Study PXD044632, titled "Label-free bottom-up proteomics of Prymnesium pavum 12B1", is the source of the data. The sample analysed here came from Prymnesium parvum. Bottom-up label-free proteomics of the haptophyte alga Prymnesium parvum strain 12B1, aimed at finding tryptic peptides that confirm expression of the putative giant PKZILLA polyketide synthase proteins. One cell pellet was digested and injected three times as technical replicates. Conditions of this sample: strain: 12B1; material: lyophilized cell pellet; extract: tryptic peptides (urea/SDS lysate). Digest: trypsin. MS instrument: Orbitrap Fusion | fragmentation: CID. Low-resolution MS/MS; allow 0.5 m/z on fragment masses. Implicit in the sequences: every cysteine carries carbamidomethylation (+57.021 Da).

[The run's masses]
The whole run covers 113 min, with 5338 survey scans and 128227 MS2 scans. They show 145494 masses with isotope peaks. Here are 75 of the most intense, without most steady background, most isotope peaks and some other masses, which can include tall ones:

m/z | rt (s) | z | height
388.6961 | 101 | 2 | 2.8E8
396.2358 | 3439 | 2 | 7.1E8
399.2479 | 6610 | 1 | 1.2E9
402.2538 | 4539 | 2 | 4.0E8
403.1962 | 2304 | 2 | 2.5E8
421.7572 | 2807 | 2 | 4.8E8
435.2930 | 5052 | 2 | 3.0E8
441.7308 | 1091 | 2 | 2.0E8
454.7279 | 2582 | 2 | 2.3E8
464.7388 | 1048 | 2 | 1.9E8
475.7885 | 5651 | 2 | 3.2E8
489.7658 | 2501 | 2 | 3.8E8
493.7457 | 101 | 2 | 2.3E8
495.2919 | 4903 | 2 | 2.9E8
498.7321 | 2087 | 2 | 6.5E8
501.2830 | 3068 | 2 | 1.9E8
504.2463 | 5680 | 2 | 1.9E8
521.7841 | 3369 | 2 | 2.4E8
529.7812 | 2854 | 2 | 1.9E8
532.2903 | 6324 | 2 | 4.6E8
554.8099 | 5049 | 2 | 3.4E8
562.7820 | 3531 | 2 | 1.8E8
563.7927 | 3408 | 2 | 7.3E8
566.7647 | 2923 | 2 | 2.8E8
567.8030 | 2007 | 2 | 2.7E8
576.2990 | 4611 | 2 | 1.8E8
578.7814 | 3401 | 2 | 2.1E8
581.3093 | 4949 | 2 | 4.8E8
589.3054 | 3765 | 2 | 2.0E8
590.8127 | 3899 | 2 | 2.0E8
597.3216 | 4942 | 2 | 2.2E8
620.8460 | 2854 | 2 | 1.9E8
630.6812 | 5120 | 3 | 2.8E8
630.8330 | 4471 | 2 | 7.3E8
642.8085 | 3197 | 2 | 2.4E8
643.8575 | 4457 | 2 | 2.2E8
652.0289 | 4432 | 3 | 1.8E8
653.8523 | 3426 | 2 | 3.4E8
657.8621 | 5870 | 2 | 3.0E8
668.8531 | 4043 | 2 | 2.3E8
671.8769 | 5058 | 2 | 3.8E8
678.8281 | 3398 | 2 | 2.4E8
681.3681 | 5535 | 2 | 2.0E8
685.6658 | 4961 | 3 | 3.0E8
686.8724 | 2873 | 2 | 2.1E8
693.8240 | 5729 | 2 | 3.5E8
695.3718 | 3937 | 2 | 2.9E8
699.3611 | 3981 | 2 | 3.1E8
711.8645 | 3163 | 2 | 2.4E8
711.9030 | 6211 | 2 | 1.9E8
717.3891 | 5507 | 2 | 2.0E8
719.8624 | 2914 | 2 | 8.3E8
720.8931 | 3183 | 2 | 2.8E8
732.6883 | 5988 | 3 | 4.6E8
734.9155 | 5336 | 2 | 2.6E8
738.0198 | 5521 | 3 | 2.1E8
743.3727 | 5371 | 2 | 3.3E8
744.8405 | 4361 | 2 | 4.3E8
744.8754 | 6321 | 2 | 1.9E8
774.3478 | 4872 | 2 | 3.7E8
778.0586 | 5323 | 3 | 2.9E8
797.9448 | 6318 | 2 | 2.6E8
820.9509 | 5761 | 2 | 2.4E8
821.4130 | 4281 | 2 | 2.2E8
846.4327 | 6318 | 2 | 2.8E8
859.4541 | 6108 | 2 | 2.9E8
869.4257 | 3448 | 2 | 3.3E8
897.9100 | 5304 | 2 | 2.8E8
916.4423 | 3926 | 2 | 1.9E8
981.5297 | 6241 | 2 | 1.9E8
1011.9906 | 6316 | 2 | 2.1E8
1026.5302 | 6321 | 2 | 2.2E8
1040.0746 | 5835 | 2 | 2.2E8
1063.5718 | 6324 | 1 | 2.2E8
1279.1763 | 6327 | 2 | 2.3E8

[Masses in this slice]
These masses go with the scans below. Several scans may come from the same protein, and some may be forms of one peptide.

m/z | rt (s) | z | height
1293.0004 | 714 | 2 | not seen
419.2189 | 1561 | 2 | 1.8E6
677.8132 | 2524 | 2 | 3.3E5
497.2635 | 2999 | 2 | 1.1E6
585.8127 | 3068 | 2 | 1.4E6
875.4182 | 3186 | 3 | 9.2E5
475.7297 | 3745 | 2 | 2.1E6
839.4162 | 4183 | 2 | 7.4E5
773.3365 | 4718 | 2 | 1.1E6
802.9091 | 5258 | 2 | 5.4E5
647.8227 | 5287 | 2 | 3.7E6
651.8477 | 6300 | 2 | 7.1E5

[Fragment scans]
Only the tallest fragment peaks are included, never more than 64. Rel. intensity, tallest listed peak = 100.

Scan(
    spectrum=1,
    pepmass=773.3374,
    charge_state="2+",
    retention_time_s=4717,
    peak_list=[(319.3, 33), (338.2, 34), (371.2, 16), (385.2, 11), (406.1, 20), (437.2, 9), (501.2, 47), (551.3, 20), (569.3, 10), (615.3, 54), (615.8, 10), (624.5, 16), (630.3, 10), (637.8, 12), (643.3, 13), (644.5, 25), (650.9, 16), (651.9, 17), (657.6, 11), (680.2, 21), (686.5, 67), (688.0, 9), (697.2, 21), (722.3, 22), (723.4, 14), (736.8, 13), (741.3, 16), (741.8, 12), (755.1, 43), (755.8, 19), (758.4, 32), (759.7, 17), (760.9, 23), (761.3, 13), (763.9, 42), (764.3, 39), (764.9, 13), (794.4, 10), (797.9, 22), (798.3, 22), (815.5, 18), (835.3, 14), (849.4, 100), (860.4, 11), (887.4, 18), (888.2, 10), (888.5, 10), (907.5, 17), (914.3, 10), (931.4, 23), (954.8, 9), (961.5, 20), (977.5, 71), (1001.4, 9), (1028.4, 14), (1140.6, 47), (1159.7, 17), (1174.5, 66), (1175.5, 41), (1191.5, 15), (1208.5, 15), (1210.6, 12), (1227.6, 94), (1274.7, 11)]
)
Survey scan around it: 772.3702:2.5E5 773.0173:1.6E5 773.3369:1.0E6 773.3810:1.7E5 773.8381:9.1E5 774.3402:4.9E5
Interpretation: NGFSYQYANYYR
Confidence: 99%
Alternatives: none found
Interpreted peaks: [(319.3, "b3"), (338.2, "y2"), (406.1, "b4"), (501.2, "y3"), (551.3, "b5-H2O"), (569.3, "b5"), (615.3, "y4"), (680.2, "b6-NH3"), (686.5, "y5"), (688.0, "y10(2+)"), (697.2, "b6"), (764.3, "precursor-H2O(2+)"), (849.4, "y6"), (860.4, "b7"), (914.3, "b8-NH3"), (931.4, "b8"), (977.5, "y7"), (1028.4, "b9-NH3"), (1140.6, "y8"), (1191.5, "b10-NH3"), (1208.5, "b10"), (1227.6, "y9")]

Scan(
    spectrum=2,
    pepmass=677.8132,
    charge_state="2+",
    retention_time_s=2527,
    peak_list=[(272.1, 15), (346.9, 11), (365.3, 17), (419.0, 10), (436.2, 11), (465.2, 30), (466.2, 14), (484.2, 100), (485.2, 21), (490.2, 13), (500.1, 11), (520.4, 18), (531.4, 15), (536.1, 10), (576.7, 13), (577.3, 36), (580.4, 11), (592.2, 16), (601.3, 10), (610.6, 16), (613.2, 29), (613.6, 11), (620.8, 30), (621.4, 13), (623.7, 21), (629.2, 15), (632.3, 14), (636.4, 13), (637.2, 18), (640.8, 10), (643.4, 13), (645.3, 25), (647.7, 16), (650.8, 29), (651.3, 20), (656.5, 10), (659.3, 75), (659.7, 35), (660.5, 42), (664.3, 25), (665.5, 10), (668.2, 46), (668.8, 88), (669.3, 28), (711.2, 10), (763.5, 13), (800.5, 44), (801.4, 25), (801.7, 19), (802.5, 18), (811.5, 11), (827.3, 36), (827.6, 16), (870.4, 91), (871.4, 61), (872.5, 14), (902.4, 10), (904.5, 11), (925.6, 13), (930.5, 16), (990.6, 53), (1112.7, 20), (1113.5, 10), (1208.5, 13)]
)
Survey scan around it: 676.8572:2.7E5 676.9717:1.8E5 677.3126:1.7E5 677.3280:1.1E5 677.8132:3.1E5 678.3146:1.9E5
Interpretation: NSYYTLEEAHK
Confidence: 99%
Alternatives: none found
Interpreted peaks: [(346.9, "b3-H2O"), (365.3, "b3"), (484.2, "y4"), (485.2, "y4 isotope"), (500.1, "a4"), (577.3, "y9(2+)"), (613.2, "y5"), (620.8, "y10(2+)"), (629.2, "b5"), (668.8, "precursor-H2O(2+)"), (827.3, "y7"), (990.6, "y8"), (1208.5, "b10")]

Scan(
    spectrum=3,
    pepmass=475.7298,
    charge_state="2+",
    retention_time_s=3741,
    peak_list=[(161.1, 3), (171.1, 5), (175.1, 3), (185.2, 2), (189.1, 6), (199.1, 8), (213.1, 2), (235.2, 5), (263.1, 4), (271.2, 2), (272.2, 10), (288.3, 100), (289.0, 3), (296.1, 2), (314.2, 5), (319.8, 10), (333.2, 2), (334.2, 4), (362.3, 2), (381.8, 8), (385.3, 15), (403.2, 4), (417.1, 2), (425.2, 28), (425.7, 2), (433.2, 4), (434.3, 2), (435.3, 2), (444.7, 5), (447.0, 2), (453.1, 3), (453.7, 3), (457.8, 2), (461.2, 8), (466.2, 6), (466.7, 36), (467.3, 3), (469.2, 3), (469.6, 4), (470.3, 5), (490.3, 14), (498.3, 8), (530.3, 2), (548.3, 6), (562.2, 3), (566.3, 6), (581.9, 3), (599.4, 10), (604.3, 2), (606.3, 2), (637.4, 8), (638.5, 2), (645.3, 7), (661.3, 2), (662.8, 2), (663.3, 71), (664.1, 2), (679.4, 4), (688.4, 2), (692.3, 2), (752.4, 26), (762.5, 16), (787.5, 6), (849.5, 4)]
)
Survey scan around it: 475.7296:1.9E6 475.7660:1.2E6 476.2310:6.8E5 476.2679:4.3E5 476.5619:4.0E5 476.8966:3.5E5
Interpretation: TPDFSDLR
Confidence: 99%
Alternatives: none found
Interpreted peaks: [(171.1, "a2"), (175.1, "y1"), (199.1, "b2"), (271.2, "y2-NH3"), (288.3, "y2"), (314.2, "b3"), (385.3, "y3-H2O"), (403.2, "y3"), (425.2, "y7(2+)"), (433.2, "a4"), (461.2, "b4"), (466.7, "precursor-H2O(2+)"), (490.3, "y4"), (530.3, "b5-H2O"), (548.3, "b5"), (637.4, "y5"), (638.5, "y5 isotope"), (645.3, "b6-H2O"), (663.3, "b6"), (752.4, "y6"), (849.5, "y7")]

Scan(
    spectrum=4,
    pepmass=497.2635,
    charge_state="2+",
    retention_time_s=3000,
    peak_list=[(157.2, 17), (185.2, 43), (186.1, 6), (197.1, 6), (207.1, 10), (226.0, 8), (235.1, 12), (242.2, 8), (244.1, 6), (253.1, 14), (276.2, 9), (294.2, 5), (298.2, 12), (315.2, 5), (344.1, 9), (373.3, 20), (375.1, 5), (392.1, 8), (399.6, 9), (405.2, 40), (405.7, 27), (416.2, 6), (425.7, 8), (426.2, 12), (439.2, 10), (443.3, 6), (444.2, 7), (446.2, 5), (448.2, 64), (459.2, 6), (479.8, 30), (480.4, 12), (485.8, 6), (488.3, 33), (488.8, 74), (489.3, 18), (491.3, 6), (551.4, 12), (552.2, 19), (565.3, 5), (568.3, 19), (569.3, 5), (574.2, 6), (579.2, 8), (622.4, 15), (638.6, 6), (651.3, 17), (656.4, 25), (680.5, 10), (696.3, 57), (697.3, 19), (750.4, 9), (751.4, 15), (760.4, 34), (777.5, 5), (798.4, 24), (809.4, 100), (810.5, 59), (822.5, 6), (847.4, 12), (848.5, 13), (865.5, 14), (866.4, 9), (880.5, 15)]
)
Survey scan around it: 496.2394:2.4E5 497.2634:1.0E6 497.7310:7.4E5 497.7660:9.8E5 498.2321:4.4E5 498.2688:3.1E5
Interpretation: LAIQEYEK
Confidence: 99%
Alternatives: none found
Interpreted peaks: [(157.2, "a2"), (185.2, "b2"), (276.2, "y2"), (298.2, "b3"), (405.2, "y6(2+)"), (426.2, "b4"), (439.2, "y3"), (488.3, "precursor-H2O(2+)"), (568.3, "y4"), (569.3, "y4 isotope"), (696.3, "y5"), (697.3, "y5 isotope"), (809.4, "y6"), (810.5, "y6 isotope"), (847.4, "b7"), (880.5, "y7")]

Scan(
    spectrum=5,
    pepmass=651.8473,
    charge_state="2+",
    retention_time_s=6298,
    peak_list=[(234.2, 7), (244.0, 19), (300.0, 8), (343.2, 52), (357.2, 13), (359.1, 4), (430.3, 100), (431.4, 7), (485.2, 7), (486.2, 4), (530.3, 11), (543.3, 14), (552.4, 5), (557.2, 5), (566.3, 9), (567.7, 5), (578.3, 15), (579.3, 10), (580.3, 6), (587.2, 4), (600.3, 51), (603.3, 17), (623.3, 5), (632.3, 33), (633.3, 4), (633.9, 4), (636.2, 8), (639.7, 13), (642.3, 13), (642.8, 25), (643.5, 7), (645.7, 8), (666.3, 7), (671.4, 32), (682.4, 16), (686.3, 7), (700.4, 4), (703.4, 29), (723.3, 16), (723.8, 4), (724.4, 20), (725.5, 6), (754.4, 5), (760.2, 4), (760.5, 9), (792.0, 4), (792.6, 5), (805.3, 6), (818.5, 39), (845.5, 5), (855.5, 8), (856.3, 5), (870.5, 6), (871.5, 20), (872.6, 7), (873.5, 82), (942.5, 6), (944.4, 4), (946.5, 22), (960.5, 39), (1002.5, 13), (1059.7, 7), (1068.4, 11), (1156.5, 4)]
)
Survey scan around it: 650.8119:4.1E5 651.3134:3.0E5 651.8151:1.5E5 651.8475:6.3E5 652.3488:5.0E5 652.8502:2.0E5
Interpretation: GWLQFAGLSPAR
Confidence: 99%
Alternatives: none found
Interpreted peaks: [(244.0, "b2"), (343.2, "y3"), (357.2, "b3"), (430.3, "y4"), (431.4, "y4 isotope"), (485.2, "b4"), (530.3, "y10(2+)"), (543.3, "y5"), (600.3, "y6"), (632.3, "b5"), (633.3, "b5 isotope"), (642.8, "precursor-H2O(2+)"), (671.4, "y7"), (686.3, "b6-NH3"), (703.4, "b6"), (760.5, "b7"), (818.5, "y8"), (845.5, "a8"), (855.5, "b8-H2O"), (873.5, "b8"), (942.5, "b9-H2O"), (946.5, "y9"), (960.5, "b9"), (1059.7, "y10")]

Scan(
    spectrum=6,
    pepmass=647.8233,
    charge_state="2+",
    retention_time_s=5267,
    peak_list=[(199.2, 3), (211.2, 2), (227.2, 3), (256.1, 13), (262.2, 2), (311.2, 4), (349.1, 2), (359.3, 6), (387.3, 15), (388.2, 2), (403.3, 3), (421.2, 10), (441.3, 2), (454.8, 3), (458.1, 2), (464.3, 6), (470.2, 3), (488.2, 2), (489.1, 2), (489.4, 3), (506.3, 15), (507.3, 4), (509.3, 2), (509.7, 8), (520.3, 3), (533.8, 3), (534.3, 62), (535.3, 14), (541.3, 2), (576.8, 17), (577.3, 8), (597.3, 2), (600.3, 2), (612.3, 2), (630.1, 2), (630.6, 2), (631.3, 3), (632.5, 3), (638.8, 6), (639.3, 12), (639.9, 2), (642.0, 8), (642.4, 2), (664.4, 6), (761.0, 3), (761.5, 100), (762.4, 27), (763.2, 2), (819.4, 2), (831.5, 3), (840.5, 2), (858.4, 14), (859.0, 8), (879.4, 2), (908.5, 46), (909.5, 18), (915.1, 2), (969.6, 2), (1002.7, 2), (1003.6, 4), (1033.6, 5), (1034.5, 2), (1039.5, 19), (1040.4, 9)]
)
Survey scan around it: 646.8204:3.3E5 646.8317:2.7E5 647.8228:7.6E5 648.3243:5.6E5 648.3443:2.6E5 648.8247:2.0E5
Interpretation: AAIMFPSLDSSR
Confidence: 99%
Alternatives: none found
Interpreted peaks: [(256.1, "b3"), (262.2, "y2"), (359.3, "a4"), (387.3, "b4"), (388.2, "b4 isotope"), (454.8, "y8(2+)"), (464.3, "y4"), (506.3, "a5"), (520.3, "y9(2+)"), (534.3, "b5"), (535.3, "b5 isotope"), (576.8, "y10(2+)"), (577.3, "y5"), (631.3, "b6"), (664.4, "y6"), (761.5, "y7"), (762.4, "y7 isotope"), (831.5, "b8"), (908.5, "y8"), (909.5, "y8 isotope"), (1033.6, "b10"), (1034.5, "b10 isotope"), (1039.5, "y9"), (1040.4, "y9 isotope")]

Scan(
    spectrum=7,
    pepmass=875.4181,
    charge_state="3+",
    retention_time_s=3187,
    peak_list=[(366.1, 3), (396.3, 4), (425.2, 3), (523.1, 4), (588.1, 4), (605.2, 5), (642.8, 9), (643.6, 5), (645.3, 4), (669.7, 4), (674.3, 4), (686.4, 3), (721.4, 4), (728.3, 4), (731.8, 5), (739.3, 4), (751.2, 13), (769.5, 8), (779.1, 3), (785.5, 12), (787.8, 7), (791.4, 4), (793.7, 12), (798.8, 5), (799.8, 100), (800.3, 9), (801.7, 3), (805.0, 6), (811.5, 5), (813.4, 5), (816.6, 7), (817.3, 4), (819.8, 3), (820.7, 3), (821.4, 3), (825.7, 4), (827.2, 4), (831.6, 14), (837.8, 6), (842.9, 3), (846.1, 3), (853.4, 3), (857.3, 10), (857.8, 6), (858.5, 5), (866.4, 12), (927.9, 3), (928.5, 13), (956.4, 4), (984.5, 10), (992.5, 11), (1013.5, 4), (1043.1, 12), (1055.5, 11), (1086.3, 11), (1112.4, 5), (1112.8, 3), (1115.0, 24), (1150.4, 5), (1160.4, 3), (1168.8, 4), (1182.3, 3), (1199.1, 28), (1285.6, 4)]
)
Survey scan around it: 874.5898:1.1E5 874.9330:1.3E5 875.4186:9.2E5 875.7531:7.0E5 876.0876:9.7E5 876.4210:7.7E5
Interpretation: LNPAGSTQTNAPTASTGVDSEHAELR
Confidence: 98%
Alternatives: none found
Interpreted peaks: [(396.3, "b4"), (686.4, "y13(2+)"), (769.5, "b8"), (785.5, "y15(2+) or b17(2+)"), (799.8, "y24(3+)"), (853.4, "b9-NH3"), (928.5, "y18(2+)"), (956.4, "y8"), (984.5, "b10"), (992.5, "y19(2+)"), (1043.1, "y20(2+)"), (1055.5, "y9 or b11"), (1086.3, "y21(2+)"), (1112.4, "y10"), (1115.0, "y22(2+)"), (1199.1, "y24(2+)")]

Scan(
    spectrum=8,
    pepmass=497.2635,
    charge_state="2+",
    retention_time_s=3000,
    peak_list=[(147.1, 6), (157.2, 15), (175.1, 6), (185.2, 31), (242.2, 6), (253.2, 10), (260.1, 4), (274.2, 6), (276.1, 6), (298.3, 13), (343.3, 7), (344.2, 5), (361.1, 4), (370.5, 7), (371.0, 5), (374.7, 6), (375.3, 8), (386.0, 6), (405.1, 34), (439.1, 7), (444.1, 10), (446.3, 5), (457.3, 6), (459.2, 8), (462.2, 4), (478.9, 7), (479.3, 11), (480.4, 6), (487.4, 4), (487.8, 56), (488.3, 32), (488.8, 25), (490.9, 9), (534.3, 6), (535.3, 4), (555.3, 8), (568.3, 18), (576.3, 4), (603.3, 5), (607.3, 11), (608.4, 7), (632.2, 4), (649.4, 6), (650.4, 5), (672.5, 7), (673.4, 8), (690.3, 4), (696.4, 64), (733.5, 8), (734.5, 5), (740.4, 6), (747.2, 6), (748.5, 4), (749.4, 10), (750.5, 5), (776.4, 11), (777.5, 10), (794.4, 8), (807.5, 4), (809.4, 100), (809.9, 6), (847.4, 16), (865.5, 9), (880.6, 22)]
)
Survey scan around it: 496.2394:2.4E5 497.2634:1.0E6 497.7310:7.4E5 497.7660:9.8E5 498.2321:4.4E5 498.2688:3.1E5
The same precursor as scan 4 and at about the same time. The peaks in common include that scan's b3, b7, y2, y4, y5, y6, y6(2+) and y7.
Interpretation: LAIQEYEK
Confidence: 99%
Alternatives: none found
Interpreted peaks: [(147.1, "y1"), (157.2, "a2"), (185.2, "b2"), (276.1, "y2"), (298.3, "b3"), (405.1, "y6(2+)"), (487.8, "precursor-H2O(2+)"), (555.3, "b5"), (568.3, "y4"), (696.4, "y5"), (809.4, "y6"), (847.4, "b7"), (880.6, "y7")]

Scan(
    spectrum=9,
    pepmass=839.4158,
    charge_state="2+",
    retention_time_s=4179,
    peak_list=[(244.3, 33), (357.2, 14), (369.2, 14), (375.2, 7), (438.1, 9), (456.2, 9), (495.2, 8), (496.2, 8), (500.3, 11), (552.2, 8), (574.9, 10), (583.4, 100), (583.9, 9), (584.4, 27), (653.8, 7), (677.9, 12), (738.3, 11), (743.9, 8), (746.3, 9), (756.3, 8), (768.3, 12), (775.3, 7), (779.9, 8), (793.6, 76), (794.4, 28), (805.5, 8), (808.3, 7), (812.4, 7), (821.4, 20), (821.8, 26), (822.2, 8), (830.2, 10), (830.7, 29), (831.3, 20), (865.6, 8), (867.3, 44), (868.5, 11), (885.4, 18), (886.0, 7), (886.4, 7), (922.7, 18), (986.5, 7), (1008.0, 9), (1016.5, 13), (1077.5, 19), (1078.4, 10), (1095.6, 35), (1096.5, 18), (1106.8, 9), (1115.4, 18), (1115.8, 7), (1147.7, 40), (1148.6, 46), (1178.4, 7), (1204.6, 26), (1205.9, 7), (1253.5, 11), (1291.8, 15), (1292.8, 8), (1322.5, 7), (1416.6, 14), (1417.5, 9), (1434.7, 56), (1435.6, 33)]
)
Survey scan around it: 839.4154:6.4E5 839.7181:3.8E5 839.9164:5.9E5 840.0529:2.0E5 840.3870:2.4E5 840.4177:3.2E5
Interpretation: EEQSGPQEPLPEIPK
Confidence: 99%
Alternatives: none found
Interpreted peaks: [(244.3, "y2"), (357.2, "y3"), (369.2, "b3-H2O"), (456.2, "b4-H2O"), (583.4, "y5"), (738.3, "b7-H2O"), (756.3, "b7"), (793.6, "y7"), (794.4, "y7 isotope"), (830.7, "precursor-H2O(2+)"), (867.3, "b8-H2O"), (885.4, "b8"), (922.7, "y8"), (1077.5, "b10-H2O"), (1078.4, "b10-H2O isotope"), (1095.6, "b10"), (1096.5, "b10 isotope"), (1147.7, "y10"), (1204.6, "y11"), (1291.8, "y12"), (1292.8, "y12 isotope"), (1416.6, "b13-H2O"), (1417.5, "b13-H2O isotope"), (1434.7, "b13"), (1435.6, "b13 isotope")]

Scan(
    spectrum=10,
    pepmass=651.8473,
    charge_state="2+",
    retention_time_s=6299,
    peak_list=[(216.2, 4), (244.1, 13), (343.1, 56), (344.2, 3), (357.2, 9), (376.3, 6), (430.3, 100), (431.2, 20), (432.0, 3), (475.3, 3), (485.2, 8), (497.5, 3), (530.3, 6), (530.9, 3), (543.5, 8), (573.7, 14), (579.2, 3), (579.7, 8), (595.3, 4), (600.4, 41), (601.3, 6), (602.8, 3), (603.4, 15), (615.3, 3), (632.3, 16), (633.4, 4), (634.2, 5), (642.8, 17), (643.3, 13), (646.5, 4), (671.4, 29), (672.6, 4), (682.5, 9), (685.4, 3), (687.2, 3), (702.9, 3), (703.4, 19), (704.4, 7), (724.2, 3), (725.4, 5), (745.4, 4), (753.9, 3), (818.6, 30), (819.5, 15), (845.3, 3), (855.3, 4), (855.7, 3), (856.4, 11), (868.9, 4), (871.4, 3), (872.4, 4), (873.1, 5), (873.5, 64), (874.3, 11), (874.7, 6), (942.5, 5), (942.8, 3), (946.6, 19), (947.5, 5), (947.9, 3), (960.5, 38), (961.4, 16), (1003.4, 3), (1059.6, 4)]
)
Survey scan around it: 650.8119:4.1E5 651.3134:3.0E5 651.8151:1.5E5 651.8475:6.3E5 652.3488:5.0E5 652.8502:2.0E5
Same precursor as scan 5 and at about the same time. The peaks in common include that scan's y4, y5, y6, y7, y8, y9, y10 and y10(2+).
Interpretation: GWLQFAGLSPAR
Confidence: 99%
Alternatives: none found
Interpreted peaks: [(216.2, "a2"), (244.1, "b2"), (343.1, "y3"), (357.2, "b3"), (430.3, "y4"), (431.2, "y4 isotope"), (485.2, "b4"), (530.3, "y10(2+)"), (543.5, "y5"), (600.4, "y6"), (601.3, "y6 isotope"), (615.3, "b5-NH3"), (632.3, "b5"), (633.4, "b5 isotope"), (642.8, "precursor-H2O(2+)"), (671.4, "y7"), (672.6, "y7 isotope"), (685.4, "b6-H2O"), (703.4, "b6"), (704.4, "b6 isotope"), (818.6, "y8"), (819.5, "y8 isotope"), (856.4, "b8-NH3"), (873.5, "b8"), (874.3, "b8 isotope"), (942.5, "b9-H2O"), (946.6, "y9"), (947.5, "y9 isotope"), (960.5, "b9"), (961.4, "b9 isotope"), (1059.6, "y10")]

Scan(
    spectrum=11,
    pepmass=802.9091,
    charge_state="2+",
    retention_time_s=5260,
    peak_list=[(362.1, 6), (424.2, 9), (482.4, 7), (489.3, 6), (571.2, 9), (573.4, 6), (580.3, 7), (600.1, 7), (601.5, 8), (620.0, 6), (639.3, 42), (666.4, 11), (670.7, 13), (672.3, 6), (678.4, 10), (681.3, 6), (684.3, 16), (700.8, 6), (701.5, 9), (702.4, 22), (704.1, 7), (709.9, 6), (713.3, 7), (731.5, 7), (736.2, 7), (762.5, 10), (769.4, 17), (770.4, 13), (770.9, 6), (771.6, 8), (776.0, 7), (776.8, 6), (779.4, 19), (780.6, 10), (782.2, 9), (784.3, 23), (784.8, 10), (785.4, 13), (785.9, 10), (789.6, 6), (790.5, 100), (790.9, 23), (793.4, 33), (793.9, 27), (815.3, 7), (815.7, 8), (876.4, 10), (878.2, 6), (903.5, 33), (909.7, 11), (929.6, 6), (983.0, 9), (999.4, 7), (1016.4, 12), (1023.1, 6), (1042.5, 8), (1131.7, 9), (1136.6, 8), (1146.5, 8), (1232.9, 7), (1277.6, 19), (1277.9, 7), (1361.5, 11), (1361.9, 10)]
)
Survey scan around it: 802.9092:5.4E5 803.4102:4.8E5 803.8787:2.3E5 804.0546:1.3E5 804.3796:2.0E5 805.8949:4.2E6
Interpretation: GSVETDILPISMQSK
Confidence: 99%
Alternatives: none found
Interpreted peaks: [(362.1, "y3"), (571.2, "b6-H2O"), (580.3, "y5"), (681.3, "y12(2+)"), (684.3, "b7-H2O"), (702.4, "b7"), (790.5, "y7"), (793.4, "precursor-H2O(2+)"), (815.3, "b8"), (903.5, "y8"), (999.4, "y9-NH3"), (1016.4, "y9"), (1131.7, "y10"), (1232.9, "y11"), (1361.9, "y12")]

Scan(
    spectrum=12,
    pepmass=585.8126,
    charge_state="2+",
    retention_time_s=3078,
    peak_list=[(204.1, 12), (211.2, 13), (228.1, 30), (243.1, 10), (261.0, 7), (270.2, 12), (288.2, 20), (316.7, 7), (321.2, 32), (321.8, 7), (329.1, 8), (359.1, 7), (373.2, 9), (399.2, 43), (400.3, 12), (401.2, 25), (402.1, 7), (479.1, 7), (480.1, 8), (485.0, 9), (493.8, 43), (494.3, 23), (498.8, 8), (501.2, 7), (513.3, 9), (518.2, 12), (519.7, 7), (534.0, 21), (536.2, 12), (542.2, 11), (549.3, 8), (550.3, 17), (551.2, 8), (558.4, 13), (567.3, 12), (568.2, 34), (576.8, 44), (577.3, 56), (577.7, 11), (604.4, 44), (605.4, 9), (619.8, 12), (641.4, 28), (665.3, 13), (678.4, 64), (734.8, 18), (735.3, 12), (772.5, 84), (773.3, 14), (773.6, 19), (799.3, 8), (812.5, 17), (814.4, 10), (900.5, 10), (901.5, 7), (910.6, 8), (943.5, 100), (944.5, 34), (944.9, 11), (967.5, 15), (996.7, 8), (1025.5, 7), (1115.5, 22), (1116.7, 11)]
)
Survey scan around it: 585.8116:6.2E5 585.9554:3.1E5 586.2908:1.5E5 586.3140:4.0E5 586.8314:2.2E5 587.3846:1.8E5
Interpretation: VQGNPAPFGVGK
Confidence: 90%
Alternatives: none found
Interpreted peaks: [(204.1, "y2"), (211.2, "b2-NH3"), (228.1, "b2"), (399.2, "b4"), (400.3, "b4 isotope"), (549.3, "b6-H2O"), (550.3, "b6-NH3"), (551.2, "b6-NH3 isotope"), (567.3, "b6"), (577.3, "precursor-H2O(2+)"), (604.4, "y6"), (605.4, "y6 isotope"), (772.5, "y8"), (773.3, "y8 isotope"), (943.5, "y10"), (944.5, "y10 isotope"), (967.5, "b10")]

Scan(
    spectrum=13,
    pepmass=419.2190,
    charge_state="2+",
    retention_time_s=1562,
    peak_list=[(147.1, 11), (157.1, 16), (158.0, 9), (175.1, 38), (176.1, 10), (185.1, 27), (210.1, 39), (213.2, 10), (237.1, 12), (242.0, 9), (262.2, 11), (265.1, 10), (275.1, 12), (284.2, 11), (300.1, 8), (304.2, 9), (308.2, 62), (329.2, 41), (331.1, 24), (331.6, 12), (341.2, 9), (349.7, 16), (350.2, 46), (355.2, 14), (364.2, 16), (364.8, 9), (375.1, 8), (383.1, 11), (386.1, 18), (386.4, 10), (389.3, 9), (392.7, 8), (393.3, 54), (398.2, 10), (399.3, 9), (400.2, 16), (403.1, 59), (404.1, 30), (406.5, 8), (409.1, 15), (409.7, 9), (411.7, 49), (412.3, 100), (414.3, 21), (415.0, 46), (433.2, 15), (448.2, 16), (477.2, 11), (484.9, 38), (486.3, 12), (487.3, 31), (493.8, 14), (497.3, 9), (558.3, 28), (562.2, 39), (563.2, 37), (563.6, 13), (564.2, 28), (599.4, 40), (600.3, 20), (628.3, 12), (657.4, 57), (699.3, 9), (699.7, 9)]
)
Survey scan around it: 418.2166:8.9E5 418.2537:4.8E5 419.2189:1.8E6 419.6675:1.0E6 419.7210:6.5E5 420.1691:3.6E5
Interpretation: no peptide assigned

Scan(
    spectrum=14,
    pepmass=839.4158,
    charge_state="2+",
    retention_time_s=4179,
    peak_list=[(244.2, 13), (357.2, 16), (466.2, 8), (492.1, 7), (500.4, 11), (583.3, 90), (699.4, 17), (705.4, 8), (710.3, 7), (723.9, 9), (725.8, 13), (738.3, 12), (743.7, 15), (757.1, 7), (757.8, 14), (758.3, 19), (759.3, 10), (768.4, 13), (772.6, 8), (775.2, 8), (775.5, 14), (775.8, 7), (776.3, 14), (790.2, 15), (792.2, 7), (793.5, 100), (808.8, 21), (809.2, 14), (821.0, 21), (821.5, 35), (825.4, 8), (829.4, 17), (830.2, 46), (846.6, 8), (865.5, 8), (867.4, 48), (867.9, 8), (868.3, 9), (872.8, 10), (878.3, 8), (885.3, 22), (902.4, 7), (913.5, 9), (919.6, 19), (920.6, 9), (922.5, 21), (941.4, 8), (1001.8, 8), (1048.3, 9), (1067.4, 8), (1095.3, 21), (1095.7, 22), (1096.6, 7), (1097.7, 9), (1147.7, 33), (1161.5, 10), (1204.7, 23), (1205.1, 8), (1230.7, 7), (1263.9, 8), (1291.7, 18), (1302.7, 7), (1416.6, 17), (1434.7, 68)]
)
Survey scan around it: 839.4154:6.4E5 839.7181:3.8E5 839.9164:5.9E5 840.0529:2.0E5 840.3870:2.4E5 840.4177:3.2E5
The same precursor as scan 9 and at about the same time. Recurring here: that scan's y2, y3, y5, y7, y8, y10, y11 and y12.
Interpretation: EEQSGPQEPLPEIPK
Confidence: 99%
Alternatives: none found
Interpreted peaks: [(244.2, "y2"), (357.2, "y3"), (583.3, "y5"), (710.3, "y13(2+)"), (738.3, "b7-H2O"), (775.2, "y14(2+)"), (775.5, "y7-H2O"), (793.5, "y7"), (830.2, "precursor-H2O(2+)"), (867.4, "b8-H2O"), (885.3, "b8"), (922.5, "y8"), (1095.3, "b10"), (1147.7, "y10"), (1204.7, "y11"), (1291.7, "y12"), (1416.6, "b13-H2O"), (1434.7, "b13")]

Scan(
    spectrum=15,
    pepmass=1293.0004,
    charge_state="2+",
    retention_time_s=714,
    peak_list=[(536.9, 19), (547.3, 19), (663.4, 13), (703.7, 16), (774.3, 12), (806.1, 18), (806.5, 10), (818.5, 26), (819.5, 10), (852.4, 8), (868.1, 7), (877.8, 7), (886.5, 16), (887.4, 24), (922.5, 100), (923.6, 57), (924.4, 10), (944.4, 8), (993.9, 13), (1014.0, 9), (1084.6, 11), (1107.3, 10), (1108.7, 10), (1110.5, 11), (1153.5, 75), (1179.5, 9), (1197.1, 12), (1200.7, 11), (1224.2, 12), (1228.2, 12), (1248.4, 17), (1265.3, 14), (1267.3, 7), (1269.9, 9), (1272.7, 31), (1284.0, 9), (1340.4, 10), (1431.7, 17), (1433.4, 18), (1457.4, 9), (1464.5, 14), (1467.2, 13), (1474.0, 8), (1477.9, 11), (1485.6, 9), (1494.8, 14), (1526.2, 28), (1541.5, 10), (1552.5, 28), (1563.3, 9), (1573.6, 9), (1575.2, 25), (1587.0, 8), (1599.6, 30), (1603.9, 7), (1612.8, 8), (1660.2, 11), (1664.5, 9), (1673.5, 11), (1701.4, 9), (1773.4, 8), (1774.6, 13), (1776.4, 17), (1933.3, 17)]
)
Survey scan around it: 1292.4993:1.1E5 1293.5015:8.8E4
Interpretation: unidentified

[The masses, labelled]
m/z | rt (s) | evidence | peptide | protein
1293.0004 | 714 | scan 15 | unassigned | -
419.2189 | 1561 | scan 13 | unassigned | -
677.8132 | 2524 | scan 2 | NSYYTLEEAHK | SUI1 domain-containing protein (A0AB34K853)
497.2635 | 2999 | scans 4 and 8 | LAIQEYEK | J domain-containing protein (A0AB34IM25)
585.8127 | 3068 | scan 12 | VQGNPAPFGVGK | SUI1 domain-containing protein (A0AB34K853)
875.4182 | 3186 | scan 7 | LNPAGSTQTNAPTASTGVDSEHAELR | SUI1 domain-containing protein (A0AB34K853)
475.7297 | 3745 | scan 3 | TPDFSDLR | ATP receptor (A0AB34J0A5)
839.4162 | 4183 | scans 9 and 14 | EEQSGPQEPLPEIPK | J domain-containing protein (A0AB34IM25)
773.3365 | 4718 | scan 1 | NGFSYQYANYYR | ATP receptor (A0AB34J0A5)
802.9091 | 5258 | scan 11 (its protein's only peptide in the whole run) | GSVETDILPISMQSK | STEEP1 domain-containing protein (A0AB34JAM5) (rests on one peptide)
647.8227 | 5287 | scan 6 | AAIMFPSLDSSR | ATP receptor (A0AB34J0A5)
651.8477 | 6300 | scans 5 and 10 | GWLQFAGLSPAR | SUI1 domain-containing protein (A0AB34K853)

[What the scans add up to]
- Scans 1, 3 and 6: 3 peptides of ATP receptor (AB1Y20_004794, A0AB34J0A5). These scans cover residues 183-194, 293-304 and 379-386 of its 413 residues.
- Scans 2, 5, 7, 10 and 12: 4 peptides of SUI1 domain-containing protein (AB1Y20_000443, A0AB34K853). These scans cover residues 149-160, 404-414 and 424-461 of its 752 residues.
- Scans 4, 8, 9 and 14: 2 peptides of J domain-containing protein (AB1Y20_011259, A0AB34IM25). These scans cover residues 55-69 and 399-406 of its 433 residues.